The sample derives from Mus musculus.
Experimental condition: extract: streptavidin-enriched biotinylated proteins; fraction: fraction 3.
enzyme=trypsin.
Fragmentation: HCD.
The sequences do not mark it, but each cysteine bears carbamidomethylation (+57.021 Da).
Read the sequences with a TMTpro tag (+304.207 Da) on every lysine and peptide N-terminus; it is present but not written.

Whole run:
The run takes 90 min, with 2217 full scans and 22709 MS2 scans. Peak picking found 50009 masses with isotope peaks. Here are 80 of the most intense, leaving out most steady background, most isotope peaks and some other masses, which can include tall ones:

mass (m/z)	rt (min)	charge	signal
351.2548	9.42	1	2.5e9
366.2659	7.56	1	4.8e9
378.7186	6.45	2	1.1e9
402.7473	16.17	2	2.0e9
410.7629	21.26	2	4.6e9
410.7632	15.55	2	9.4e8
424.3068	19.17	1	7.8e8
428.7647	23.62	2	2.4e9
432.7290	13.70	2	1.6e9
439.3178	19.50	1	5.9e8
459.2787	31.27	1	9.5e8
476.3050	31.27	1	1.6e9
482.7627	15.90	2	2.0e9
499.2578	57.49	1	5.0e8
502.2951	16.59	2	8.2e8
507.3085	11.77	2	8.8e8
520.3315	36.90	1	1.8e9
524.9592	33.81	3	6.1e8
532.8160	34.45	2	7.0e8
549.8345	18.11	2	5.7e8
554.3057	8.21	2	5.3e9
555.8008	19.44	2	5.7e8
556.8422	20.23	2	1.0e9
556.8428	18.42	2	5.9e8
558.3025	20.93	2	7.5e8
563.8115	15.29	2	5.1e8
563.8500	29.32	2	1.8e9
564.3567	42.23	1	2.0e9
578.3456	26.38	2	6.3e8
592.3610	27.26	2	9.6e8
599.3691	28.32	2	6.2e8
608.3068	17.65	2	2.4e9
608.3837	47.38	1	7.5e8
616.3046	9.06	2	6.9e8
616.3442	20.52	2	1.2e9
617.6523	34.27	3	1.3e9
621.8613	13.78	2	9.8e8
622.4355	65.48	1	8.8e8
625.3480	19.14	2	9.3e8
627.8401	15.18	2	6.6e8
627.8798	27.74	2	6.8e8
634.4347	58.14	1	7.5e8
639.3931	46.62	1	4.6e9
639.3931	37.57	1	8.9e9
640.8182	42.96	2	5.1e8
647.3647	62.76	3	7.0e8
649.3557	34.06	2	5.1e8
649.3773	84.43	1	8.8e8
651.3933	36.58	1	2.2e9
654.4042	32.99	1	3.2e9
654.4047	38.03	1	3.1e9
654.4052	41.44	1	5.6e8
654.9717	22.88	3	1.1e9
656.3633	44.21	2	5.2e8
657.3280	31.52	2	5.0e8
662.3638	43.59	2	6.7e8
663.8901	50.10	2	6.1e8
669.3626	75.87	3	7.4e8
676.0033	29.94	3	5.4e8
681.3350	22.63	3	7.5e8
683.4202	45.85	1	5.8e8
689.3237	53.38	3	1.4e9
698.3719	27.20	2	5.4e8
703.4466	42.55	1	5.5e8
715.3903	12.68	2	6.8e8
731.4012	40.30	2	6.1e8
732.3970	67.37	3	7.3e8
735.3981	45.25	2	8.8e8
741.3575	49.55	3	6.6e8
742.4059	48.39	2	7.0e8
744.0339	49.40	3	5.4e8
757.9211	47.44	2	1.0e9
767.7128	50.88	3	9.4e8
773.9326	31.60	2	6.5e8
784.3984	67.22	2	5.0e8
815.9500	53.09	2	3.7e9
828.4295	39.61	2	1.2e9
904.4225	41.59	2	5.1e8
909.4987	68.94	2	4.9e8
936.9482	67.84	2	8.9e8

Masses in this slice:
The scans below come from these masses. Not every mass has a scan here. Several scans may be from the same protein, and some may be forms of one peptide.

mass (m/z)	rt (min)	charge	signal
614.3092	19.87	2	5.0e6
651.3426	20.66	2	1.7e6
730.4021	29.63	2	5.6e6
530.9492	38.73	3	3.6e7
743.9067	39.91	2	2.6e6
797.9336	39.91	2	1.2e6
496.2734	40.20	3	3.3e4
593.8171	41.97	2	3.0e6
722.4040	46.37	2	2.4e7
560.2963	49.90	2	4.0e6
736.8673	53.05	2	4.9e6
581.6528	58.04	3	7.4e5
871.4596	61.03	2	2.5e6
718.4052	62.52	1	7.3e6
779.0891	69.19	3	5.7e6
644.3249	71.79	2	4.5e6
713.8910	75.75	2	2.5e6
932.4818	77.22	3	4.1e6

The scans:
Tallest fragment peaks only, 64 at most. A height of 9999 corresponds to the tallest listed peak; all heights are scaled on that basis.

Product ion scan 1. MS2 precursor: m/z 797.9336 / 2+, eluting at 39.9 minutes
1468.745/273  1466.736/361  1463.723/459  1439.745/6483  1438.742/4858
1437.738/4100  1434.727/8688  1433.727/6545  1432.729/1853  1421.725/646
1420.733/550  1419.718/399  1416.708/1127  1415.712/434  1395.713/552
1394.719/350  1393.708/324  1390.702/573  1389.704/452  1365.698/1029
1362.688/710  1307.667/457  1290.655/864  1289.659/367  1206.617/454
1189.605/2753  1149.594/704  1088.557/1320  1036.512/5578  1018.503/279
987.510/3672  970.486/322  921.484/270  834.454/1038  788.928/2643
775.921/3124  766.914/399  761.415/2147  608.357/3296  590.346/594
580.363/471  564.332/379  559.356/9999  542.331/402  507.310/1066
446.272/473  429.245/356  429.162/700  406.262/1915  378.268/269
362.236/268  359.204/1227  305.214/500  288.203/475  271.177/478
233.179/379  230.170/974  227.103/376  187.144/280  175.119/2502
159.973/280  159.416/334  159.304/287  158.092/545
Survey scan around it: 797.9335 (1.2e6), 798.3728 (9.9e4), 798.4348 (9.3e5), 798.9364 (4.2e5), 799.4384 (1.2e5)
Peptide: TTTPESDLGTLR, 0.99
Protein: Teneurin-3 (Tenm3, Q9WTS6)
Peak identities:
158.092,y1-NH3+
175.119,y1+
227.103,int PE
271.177,y2-NH3+
288.203,y2+
305.214,cleaved tag
378.268,a1+
406.262,b1+
429.162,int PESD
429.245,y4-NH3+
446.272,y4+
507.310,b2+
542.331,y5-NH3+
559.356,y5+
580.363,a3+
590.346,b3-H2O+
608.357,b3+
761.415,y7+
788.928,p-H2O++
834.454,b5+
921.484,b6+
970.486,y9-NH3+
987.510,y9+
1018.503,b7-H2O+
1036.512,b7+
1088.557,y10+
1149.594,b8+
1189.605,y11+
1206.617,b9+
1289.659,b10-H2O+
1307.667,b10+

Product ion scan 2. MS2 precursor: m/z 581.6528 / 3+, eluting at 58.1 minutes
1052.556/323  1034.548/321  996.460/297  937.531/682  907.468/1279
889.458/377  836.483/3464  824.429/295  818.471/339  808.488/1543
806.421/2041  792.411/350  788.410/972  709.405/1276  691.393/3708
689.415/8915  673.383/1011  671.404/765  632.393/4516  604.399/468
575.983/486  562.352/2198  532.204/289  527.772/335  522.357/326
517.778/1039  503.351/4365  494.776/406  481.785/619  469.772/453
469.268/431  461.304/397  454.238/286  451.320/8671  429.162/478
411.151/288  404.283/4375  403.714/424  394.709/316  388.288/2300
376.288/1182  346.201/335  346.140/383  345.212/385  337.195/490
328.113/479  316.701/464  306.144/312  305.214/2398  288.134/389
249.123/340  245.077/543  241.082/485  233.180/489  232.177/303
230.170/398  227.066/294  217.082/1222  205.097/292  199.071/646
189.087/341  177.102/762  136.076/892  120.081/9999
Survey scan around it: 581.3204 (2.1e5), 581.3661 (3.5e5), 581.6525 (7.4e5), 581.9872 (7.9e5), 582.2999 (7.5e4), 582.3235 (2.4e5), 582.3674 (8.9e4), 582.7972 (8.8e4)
Peptide: VVEGFTDEE(-h2o)K, 0.80 or VVEGFTDE(-h2o)EK, 0.10
Too few site-determining ions to place the modification firmly.
Protein: Ubiquitin-protein ligase E3C (Ube3c, Q80U95)
Peak identities for the leading candidate:
120.081,F immonium
177.102,int GF-CO
189.087,int TD-CO
199.071,int TD-H2O
205.097,int GF
217.082,int TD
227.066,int DE-H2O
241.082,int EE(-h2o)
245.077,int DE
249.123,int FT
288.134,int GFT-H2O
305.214,cleaved tag
306.144,int GFT
337.195,y3-H2O++
346.201,y3++
376.288,a1+
394.709,y4-H2O++
403.714,y4++
404.283,b1+
451.320,y1+
454.238,y5++
503.351,b2+
527.772,y6++
562.352,y2+
575.983,p-NH3+++
604.399,a3+
632.393,b3+
671.404,b4-H2O+
673.383,y3-H2O+
689.415,b4+
691.393,y3+
788.410,y4-H2O+
806.421,y4+
808.488,a5+
818.471,b5-H2O+
836.483,b5+
889.458,y5-H2O+
907.468,y5+
937.531,b6+
1034.548,b7-H2O+
1052.556,b7+

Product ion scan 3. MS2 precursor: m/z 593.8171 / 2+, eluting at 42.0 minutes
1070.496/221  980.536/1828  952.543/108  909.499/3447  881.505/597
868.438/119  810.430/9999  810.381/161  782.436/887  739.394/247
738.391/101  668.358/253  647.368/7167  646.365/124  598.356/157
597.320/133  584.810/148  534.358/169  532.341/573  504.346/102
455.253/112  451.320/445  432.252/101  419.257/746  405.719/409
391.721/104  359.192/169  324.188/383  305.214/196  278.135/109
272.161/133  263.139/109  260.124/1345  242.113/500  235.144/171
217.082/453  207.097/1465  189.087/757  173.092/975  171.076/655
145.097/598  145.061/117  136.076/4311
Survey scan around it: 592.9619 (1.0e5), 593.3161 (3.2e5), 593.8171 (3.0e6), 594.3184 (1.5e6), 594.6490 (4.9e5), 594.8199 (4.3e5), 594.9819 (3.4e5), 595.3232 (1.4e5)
Peptide: NLDYVATS, 0.99
Protein: Aspartate aminotransferase, cytoplasmic (Got1, P05201)
Peak identities:
136.076,Y immonium
145.097,int AT-CO
173.092,int AT
189.087,y2-H2O+
207.097,y2+
235.144,int YV-CO
260.124,y3-H2O+
263.139,int YV
272.161,int VAT
278.135,y3+
305.214,cleaved tag
359.192,y4-H2O+
419.257,b1+
504.346,a2+
532.341,b2+
584.810,p-H2O++
647.368,b3+
782.436,a4+
810.430,b4+
881.505,a5+
909.499,b5+
952.543,a6+
980.536,b6+

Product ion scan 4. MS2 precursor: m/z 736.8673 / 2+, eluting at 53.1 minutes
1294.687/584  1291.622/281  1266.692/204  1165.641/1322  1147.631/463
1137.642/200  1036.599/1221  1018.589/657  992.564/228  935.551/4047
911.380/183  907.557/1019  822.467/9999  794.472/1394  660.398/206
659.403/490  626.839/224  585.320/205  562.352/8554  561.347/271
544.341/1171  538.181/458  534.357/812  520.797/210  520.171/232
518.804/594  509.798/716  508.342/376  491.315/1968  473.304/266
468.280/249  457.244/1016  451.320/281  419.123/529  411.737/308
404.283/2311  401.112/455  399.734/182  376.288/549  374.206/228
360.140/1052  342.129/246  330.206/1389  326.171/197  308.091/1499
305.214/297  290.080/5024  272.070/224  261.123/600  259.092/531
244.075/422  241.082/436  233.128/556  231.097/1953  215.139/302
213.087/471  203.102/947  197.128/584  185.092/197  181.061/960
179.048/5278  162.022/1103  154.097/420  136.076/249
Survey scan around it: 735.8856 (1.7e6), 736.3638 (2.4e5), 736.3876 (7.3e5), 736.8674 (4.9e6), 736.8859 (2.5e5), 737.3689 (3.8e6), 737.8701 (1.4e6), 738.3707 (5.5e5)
Peptide: VSAPYITEEC, 0.99
Protein: Ubiquitin-protein ligase E3C (Ube3c, Q80U95)
Peak identities:
136.076,Y immonium
179.048,y1+
197.128,int IT-H2O
203.102,int TE-CO
213.087,int TE-H2O
215.139,int IT
231.097,int TE
233.128,int PY-CO
241.082,int EE-H2O
259.092,int EE
261.123,int PY
290.080,y2-H2O+
305.214,cleaved tag
308.091,y2+
342.129,int TEE-H2O
360.140,int TEE
374.206,int PYI
376.288,a1+
404.283,b1+
419.123,y3-H2O+
473.304,b2-H2O+
491.315,b2+
520.171,y4-H2O+
534.357,a3+
538.181,y4+
544.341,b3-H2O+
562.352,b3+
659.403,b4+
794.472,a5+
822.467,b5+
907.557,a6+
911.380,y7+
935.551,b6+
1018.589,b7-H2O+
1036.599,b7+
1137.642,a8+
1147.631,b8-H2O+
1165.641,b8+
1266.692,a9+
1294.687,b9+

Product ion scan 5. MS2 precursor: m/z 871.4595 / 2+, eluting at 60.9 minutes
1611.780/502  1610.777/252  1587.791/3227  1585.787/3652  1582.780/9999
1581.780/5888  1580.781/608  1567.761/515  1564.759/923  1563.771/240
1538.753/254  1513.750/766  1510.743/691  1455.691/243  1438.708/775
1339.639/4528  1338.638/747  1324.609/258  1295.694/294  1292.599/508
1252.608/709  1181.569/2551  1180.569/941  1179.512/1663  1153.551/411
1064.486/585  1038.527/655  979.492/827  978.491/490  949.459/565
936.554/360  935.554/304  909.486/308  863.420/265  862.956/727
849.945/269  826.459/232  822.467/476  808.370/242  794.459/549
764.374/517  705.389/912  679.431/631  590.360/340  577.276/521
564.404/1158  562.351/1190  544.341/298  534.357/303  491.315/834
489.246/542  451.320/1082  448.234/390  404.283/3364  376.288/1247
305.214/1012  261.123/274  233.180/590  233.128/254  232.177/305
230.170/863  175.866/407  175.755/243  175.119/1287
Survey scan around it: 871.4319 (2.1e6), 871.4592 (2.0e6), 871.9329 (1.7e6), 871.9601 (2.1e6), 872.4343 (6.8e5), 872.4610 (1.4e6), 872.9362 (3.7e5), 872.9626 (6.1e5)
Compared with scan 4, this peptide measures about 269.18 Da heavier. Shared peaks include that scan's b1+, b2+, b3+, b5+ and b6+. Moved by the same mass: that scan's y1+ to 448.234 (y3+ here), y2+ to 577.276 (y4+ here), y7+ to 1180.569 (y9+ here).
Peptide: VSAPYITEECLR, 0.99
Protein: Ubiquitin-protein ligase E3C (Ube3c, Q80U95)
Peak identities:
175.119,y1+
305.214,cleaved tag
376.288,a1+
404.283,b1+
448.234,y3+
491.315,b2+
534.357,a3+
544.341,b3-H2O+
562.351,b3+
577.276,y4+
822.467,b5+
935.554,b6+
936.554,b6+ 13C
1180.569,y9+
1338.638,y11+

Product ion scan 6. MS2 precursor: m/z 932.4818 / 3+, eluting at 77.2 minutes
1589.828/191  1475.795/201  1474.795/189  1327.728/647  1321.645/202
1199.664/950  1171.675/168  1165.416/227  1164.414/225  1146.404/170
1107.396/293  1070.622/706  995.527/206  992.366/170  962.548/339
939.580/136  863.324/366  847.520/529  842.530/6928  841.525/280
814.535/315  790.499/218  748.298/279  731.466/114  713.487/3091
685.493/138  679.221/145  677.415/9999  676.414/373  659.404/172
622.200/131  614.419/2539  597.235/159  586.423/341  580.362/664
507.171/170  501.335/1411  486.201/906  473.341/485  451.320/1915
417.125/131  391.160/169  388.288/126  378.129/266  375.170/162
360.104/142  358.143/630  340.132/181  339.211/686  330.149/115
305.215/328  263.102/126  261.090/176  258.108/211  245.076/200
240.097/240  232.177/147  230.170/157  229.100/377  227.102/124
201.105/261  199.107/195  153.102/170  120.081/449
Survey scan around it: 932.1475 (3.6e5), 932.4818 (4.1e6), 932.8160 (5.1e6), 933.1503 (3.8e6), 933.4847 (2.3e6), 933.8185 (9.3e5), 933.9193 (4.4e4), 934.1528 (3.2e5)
Peptide: PVIVEPMEQFDDEDGLPEK, 0.99
Protein: Paraspeckle component 1 (Pspc1, Q8R326)
Peak identities:
120.081,F immonium
199.107,int EP-CO
201.105,int PM-CO
227.102,int EP
229.100,int PM
240.097,int EQ-H2O
245.076,int DE
258.108,int EQ
261.090,int ME
263.102,int FD
305.215,cleaved tag
339.211,y3++
340.132,int EPM-H2O
358.143,int EPM
360.104,int DDE
378.129,int FDD
391.160,int QFD
417.125,int DEDG
451.320,y1+
473.341,a2+
486.201,int PMEQ
501.335,b2+
507.171,int FDDE
580.362,y2+
586.423,a3+
614.419,b3+
659.404,y3-H2O+
677.415,y3+
685.493,a4+
713.487,b4+
748.298,int PMEQFD
790.499,y4+
814.535,a5+
842.530,b5+
847.520,y5+
939.580,b6+
962.548,y6+
1070.622,b7+
1171.675,a8+
1199.664,b8+
1321.645,y9+
1327.728,b9+
1474.795,b10+
1475.795,b10+ 13C
1589.828,b11+

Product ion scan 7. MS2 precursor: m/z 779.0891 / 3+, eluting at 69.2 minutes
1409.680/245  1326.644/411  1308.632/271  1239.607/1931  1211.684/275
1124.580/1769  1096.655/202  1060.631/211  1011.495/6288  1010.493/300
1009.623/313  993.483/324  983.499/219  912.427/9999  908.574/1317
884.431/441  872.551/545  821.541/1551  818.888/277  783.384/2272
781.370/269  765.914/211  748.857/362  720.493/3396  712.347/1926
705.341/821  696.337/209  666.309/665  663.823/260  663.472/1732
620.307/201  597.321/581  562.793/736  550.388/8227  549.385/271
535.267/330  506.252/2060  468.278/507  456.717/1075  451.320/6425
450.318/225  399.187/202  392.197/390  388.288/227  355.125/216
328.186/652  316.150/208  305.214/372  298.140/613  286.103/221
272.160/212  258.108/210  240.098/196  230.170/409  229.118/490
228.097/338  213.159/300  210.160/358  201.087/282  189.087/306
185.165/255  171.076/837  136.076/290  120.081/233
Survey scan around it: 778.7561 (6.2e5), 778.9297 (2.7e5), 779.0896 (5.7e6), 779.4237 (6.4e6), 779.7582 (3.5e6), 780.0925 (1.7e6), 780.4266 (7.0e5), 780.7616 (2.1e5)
Peptide: YEDAEVLDSTSTGIVK, 0.99
Protein: WD repeat-containing protein 44 (Wdr44, Q6NVE8)
Peak identities:
136.076,Y immonium
171.076,int ST-H2O
185.165,int VL-CO
189.087,int ST
201.087,int AE
213.159,int VL
229.118,int EV
272.160,int TGI
298.140,int LDS-H2O
305.214,cleaved tag
316.150,int LDS
328.186,int VLD
451.320,y1+
468.278,b1+
550.388,y2+
597.321,b2+
663.472,y3+
712.347,b3+
720.493,y4+
783.384,b4+
821.541,y5+
884.431,a5+
908.574,y6+
912.427,b5+
983.499,a6+
993.483,b6-H2O+
1009.623,y7+
1011.495,b6+
1096.655,y8+
1124.580,b7+
1211.684,y9+
1239.607,b8+
1308.632,b9-H2O+
1326.644,b9+
1409.680,b10-H2O+

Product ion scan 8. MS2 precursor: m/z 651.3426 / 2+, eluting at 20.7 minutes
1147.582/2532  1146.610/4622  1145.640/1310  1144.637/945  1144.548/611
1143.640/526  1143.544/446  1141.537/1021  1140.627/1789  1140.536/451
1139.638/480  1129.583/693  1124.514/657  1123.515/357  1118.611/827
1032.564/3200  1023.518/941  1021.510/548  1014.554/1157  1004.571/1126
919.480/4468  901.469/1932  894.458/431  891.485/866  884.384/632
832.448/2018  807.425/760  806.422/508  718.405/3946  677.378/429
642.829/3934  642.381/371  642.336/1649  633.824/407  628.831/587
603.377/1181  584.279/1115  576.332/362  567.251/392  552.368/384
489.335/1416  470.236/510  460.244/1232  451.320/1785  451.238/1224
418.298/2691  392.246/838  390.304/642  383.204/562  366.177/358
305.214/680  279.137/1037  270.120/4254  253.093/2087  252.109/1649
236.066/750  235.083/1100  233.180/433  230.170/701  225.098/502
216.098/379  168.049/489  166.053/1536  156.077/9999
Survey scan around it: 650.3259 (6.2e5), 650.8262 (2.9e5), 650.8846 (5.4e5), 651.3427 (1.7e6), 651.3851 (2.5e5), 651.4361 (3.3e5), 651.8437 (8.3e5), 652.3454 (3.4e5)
Peptide: IANDNSLNH, 0.99
Protein: Aspartate aminotransferase, cytoplasmic (Got1, P05201)
Peak identities:
156.077,y1+
252.109,y2-H2O+
253.093,y2-NH3+
270.120,y2+
305.214,cleaved tag
366.177,y3-NH3+
383.204,y3+
390.304,a1+
418.298,b1+
470.236,y4+
489.335,b2+
567.251,y5-NH3+
584.279,y5+
603.377,b3+
642.336,p-H2O++
642.829,p-NH3++
718.405,b4+
832.448,b5+
884.384,y8+
891.485,a6+
901.469,b6-H2O+
919.480,b6+
1004.571,a7+
1014.554,b7-H2O+
1032.564,b7+
1118.611,a8+
1129.583,b8-NH3+
1146.610,b8+

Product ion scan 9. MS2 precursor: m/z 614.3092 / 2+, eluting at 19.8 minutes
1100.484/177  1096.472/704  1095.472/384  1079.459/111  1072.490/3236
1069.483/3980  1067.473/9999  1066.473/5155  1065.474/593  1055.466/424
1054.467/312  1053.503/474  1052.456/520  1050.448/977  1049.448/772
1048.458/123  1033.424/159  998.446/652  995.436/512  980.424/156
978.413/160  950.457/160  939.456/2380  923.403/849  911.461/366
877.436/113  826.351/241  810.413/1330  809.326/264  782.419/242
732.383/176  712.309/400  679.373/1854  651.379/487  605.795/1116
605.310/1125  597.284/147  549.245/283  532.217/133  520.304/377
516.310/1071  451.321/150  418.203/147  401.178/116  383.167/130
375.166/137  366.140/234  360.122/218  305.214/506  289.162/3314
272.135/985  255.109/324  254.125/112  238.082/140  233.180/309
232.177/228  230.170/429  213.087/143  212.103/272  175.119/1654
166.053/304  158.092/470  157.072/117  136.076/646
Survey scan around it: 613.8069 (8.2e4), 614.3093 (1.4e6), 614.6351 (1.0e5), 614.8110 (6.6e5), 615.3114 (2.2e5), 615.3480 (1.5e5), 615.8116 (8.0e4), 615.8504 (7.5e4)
Peptide: PNYMENR, 0.99
Protein: Paraspeckle component 1 (Pspc1, Q8R326)
Peak identities:
136.076,Y immonium
158.092,y1-NH3+
175.119,y1+
272.135,y2-NH3+
289.162,y2+
305.214,cleaved tag
401.178,y3-NH3+
418.203,y3+
516.310,b2+
532.217,y4-NH3+
549.245,y4+
605.310,p-H2O++
605.795,p-NH3++
651.379,a3+
679.373,b3+
712.309,y5+
782.419,a4+
809.326,y6-NH3+
810.413,b4+
826.351,y6+
911.461,a5+
939.456,b5+
1053.503,b6+

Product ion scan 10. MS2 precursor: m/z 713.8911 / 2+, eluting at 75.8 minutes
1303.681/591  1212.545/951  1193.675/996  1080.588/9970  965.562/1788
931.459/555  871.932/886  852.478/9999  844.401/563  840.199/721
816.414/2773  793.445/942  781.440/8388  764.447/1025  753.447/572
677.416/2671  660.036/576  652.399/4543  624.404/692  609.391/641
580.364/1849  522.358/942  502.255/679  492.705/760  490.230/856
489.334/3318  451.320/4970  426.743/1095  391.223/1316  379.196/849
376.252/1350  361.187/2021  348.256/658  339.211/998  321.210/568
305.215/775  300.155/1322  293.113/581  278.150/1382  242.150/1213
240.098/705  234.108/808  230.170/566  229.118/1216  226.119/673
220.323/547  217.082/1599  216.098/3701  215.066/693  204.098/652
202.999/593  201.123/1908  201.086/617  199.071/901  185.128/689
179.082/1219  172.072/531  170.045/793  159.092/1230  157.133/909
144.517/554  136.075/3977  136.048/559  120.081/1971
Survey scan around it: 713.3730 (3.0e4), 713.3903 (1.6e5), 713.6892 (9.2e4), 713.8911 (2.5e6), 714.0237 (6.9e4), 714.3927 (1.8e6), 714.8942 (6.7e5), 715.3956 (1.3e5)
Peptide: ALYEALDLQS, 0.99
Protein: Farnesyl pyrophosphate synthase (Fdps, Q920E5)
Peak identities:
136.075,Y immonium
157.133,int AL-CO
185.128,int AL
201.086,int EA
201.123,int LD-CO
216.098,y2-H2O+
217.082,y2-NH3+
229.118,int LD
234.108,y2+
242.150,int LQ
293.113,int YE
300.155,int ALD
305.215,cleaved tag
348.256,a1+
376.252,b1+
489.334,b2+
624.404,a3+
652.399,b3+
753.447,a4+
781.440,b4+
852.478,b5+
965.562,b6+
1080.588,b7+
1193.675,b8+

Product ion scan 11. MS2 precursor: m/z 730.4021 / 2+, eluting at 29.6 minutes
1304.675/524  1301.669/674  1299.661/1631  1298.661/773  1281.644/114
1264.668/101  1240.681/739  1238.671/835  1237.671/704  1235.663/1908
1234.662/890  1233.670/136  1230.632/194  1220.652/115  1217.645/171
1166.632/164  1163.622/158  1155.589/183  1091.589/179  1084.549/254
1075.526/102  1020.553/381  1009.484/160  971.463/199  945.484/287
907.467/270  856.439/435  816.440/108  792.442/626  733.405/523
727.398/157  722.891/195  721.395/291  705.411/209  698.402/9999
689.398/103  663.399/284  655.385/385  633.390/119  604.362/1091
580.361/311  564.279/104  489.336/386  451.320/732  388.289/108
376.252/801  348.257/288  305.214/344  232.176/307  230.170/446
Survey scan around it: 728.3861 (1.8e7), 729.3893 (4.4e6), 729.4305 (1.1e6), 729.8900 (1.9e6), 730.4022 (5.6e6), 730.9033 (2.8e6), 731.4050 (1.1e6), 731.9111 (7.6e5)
Peptide: ALDEM(ox)EK, 0.99
Protein: Paraspeckle component 1 (Pspc1, Q8R326)
Peak identities:
305.214,cleaved tag
348.257,a1+
376.252,b1+
451.320,y1+
489.336,b2+
580.361,y2+
604.362,b3+
663.399,y3-CH4SO+
698.402,p-CH4SO++
705.411,a4+
721.395,p-H2O++
727.398,y3+
733.405,b4+
792.442,y4-CH4SO+
816.440,b5-CH4SO+
856.439,y4+
907.467,y5-CH4SO+
945.484,b6-CH4SO+
971.463,y5+
1009.484,b6+
1020.553,y6-CH4SO+
1084.549,y6+

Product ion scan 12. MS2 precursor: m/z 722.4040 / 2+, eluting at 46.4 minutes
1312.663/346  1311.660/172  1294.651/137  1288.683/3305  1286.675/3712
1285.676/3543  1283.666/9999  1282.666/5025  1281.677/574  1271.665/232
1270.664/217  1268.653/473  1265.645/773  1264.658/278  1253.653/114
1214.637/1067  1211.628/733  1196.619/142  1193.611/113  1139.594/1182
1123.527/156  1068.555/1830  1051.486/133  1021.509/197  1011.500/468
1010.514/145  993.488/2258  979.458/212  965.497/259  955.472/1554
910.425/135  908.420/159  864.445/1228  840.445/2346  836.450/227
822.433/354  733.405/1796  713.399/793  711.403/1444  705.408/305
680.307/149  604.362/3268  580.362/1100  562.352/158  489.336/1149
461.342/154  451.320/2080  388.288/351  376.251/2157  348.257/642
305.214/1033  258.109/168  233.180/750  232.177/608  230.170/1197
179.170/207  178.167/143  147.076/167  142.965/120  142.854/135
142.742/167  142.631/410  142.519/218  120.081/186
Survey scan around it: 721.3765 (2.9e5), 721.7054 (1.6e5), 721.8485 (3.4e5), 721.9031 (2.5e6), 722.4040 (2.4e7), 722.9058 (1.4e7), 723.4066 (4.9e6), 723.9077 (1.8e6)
Against scan 11, this peptide measures about 16.00 Da lighter. The peaks in common include that scan's b1+, b2+, b3+, b4+, y1+ and y2+. Shifted by that mass: that scan's b6+ to 993.488, y3+ to 711.403, y4+ to 840.445, y5+ to 955.472, y6+ to 1068.555.
Peptide: ALDEMEK, 0.99
Protein: Paraspeckle component 1 (Pspc1, Q8R326)
Peak identities:
305.214,cleaved tag
348.257,a1+
376.251,b1+
451.320,y1+
461.342,a2+
489.336,b2+
562.352,y2-H2O+
580.362,y2+
604.362,b3+
705.408,a4+
711.403,y3+
713.399,p-H2O++
733.405,b4+
822.433,y4-H2O+
836.450,a5+
840.445,y4+
864.445,b5+
955.472,y5+
965.497,a6+
993.488,b6+
1068.555,y6+

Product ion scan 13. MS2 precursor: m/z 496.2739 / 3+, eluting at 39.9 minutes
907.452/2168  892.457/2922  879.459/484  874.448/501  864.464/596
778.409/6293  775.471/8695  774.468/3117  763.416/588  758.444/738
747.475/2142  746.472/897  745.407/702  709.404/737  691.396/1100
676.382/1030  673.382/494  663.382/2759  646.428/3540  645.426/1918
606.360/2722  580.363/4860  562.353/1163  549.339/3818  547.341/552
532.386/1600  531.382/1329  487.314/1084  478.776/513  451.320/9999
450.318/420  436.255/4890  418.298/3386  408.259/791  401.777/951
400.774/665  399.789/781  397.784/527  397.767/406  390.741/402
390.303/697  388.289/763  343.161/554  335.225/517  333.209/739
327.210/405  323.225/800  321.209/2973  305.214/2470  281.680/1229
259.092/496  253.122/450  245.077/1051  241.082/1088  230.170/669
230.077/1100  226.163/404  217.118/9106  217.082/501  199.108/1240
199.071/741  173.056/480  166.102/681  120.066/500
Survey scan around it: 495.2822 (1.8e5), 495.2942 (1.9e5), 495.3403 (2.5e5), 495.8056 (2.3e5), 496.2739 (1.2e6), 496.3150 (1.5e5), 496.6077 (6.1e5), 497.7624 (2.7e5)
Peptide: MLGGDEEK, 0.99
Protein: Complexin-1 (Cplx1, P63040)
Peak identities:
226.163,y1++
230.077,int GGD
281.680,y2-H2O++
305.214,cleaved tag
343.161,int LGGD
408.259,a1+
436.255,b1+
451.320,y1+
549.339,b2+
562.353,y2-H2O+
580.363,y2+
606.360,b3+
663.382,b4+
691.396,y3-H2O+
709.404,y3+
778.409,b5+
879.459,a6+
907.452,b6+

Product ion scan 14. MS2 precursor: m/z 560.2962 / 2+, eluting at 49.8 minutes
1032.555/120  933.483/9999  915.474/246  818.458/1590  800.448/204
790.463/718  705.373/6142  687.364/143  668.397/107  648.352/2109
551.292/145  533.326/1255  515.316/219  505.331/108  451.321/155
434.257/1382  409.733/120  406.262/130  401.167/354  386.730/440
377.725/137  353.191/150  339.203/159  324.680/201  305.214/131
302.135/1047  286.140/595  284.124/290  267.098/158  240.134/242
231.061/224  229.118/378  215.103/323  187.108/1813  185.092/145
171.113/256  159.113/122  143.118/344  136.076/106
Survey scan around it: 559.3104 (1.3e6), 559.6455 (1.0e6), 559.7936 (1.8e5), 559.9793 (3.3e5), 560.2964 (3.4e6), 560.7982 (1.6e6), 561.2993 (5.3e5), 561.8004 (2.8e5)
Peptide: EGDVLDPA, 0.98
Protein: WD repeat-containing protein 44 (Wdr44, Q6NVE8)
Peak identities:
187.108,y2+
215.103,int DV
229.118,int LD
284.124,y3-H2O+
302.135,y3+
305.214,cleaved tag
406.262,a1+
434.257,b1+
551.292,p-H2O++
687.364,b4-H2O+
705.373,b4+
790.463,a5+
800.448,b5-H2O+
818.458,b5+
915.474,b6-H2O+
933.483,b6+

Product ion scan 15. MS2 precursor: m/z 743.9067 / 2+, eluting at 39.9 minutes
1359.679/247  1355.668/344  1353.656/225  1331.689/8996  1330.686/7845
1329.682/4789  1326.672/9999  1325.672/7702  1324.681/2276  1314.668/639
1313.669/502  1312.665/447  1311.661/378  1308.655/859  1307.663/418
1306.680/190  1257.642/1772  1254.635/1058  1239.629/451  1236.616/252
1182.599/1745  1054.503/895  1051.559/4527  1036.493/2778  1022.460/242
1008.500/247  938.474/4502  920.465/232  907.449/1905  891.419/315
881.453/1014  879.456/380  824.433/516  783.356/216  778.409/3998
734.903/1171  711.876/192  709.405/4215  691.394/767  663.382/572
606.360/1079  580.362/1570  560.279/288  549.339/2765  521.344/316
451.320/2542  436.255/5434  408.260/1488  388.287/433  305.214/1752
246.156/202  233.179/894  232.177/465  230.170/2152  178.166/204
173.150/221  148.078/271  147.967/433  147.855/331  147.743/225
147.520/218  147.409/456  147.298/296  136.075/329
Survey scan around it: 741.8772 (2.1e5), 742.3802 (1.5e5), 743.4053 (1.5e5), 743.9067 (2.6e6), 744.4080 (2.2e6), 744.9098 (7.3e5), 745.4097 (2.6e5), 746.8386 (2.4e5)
Same neutral mass as scan 13, at another charge and at about the same time. The peaks in common include that scan's b2+, b3+, b4+, b5+, b6+, y1+, y2+ and y3+.
Peptide: MLGGDEEK, 0.99
Protein: Complexin-1 (Cplx1, P63040)
Peak identities:
305.214,cleaved tag
408.260,a1+
436.255,b1+
451.320,y1+
521.344,a2+
549.339,b2+
580.362,y2+
606.360,b3+
663.382,b4+
691.394,y3-H2O+
709.405,y3+
734.903,p-H2O++
778.409,b5+
824.433,y4+
879.456,a6+
881.453,y5+
907.449,b6+
920.465,y6-H2O+
938.474,y6+
1008.500,a7+
1036.493,b7+
1051.559,y7+

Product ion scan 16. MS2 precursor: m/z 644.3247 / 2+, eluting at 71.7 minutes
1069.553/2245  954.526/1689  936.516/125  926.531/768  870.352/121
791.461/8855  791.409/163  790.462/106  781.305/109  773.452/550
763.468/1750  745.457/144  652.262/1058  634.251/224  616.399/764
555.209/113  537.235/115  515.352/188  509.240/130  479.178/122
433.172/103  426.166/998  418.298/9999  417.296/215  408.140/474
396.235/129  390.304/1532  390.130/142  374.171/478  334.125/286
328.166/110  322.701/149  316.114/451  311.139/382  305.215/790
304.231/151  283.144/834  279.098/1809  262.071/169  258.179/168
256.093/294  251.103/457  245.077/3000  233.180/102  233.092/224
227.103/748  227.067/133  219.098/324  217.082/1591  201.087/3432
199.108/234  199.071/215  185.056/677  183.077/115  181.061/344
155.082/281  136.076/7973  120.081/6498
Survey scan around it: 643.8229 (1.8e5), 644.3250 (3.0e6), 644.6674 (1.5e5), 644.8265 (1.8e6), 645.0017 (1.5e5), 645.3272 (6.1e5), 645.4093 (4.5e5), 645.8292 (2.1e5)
Peptide: LPEFYDEA, 0.95
Protein: Ubiquitin-protein ligase E3C (Ube3c, Q80U95)
Peak identities:
120.081,F immonium
136.076,Y immonium
199.108,int PE-CO
201.087,y2-H2O+
217.082,int DE-CO
219.098,y2+
227.067,int DE-H2O
227.103,int PE
245.077,int DE
251.103,int YD-CO
279.098,int YD
283.144,int FY-CO
305.215,cleaved tag
311.139,int FY
316.114,y3-H2O+
334.125,y3+
374.171,int PEF
390.130,int YDE-H2O
390.304,a1+
408.140,int YDE
418.298,b1+
426.166,int FYD
479.178,y4-H2O+
515.352,b2+
537.235,int PEFY
555.209,int EFYD
616.399,a3+
652.262,int PEFYD
763.468,a4+
773.452,b4-H2O+
781.305,int PEFYDE
791.461,b4+
870.352,y7+
926.531,a5+
936.516,b5-H2O+
954.526,b5+
1069.553,b6+

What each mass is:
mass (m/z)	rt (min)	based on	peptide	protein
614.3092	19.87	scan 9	PNYMENR	Pspc1
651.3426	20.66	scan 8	IANDNSLNH	Got1
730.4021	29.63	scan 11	ALDEM(ox)EK	Pspc1
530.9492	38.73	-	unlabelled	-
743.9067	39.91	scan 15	MLGGDEEK	Cplx1
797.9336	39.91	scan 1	TTTPESDLGTLR	Tenm3
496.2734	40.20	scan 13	MLGGDEEK	Cplx1
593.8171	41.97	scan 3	NLDYVATS	Got1
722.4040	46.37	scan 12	ALDEMEK	Pspc1
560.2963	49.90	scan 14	EGDVLDPA	Wdr44
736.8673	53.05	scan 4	VSAPYITEEC	Ube3c
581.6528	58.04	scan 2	VVEGFTDEE(-h2o)K (site uncertain)	Ube3c
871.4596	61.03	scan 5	VSAPYITEECLR	Ube3c
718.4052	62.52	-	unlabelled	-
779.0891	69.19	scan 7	YEDAEVLDSTSTGIVK	Wdr44
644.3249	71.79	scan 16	LPEFYDEA	Ube3c
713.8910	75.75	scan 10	ALYEALDLQS	Fdps
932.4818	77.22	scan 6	PVIVEPMEQFDDEDGLPEK	Pspc1

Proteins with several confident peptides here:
- Scans 2, 4, 5 and 16: 4 peptides of Ubiquitin-protein ligase E3C (Ube3c, Q80U95). These scans cover residues 386-397, 999-1008 and 1057-1064 of its 1083 residues.
- Scans 3 and 8: 2 peptides of Aspartate aminotransferase, cytoplasmic (Got1, P05201). These scans cover residues 61-69 and 397-404 of its 413 residues.
- Scans 6, 9, 11 and 12: 3 peptides of Paraspeckle component 1 (Pspc1, Q8R326). These scans cover residues 228-246, 280-286 and 381-387 of its 523 residues.
- Scans 7 and 14: 2 peptides of WD repeat-containing protein 44 (Wdr44, Q6NVE8). These scans cover residues 188-195 and 873-888 of its 915 residues.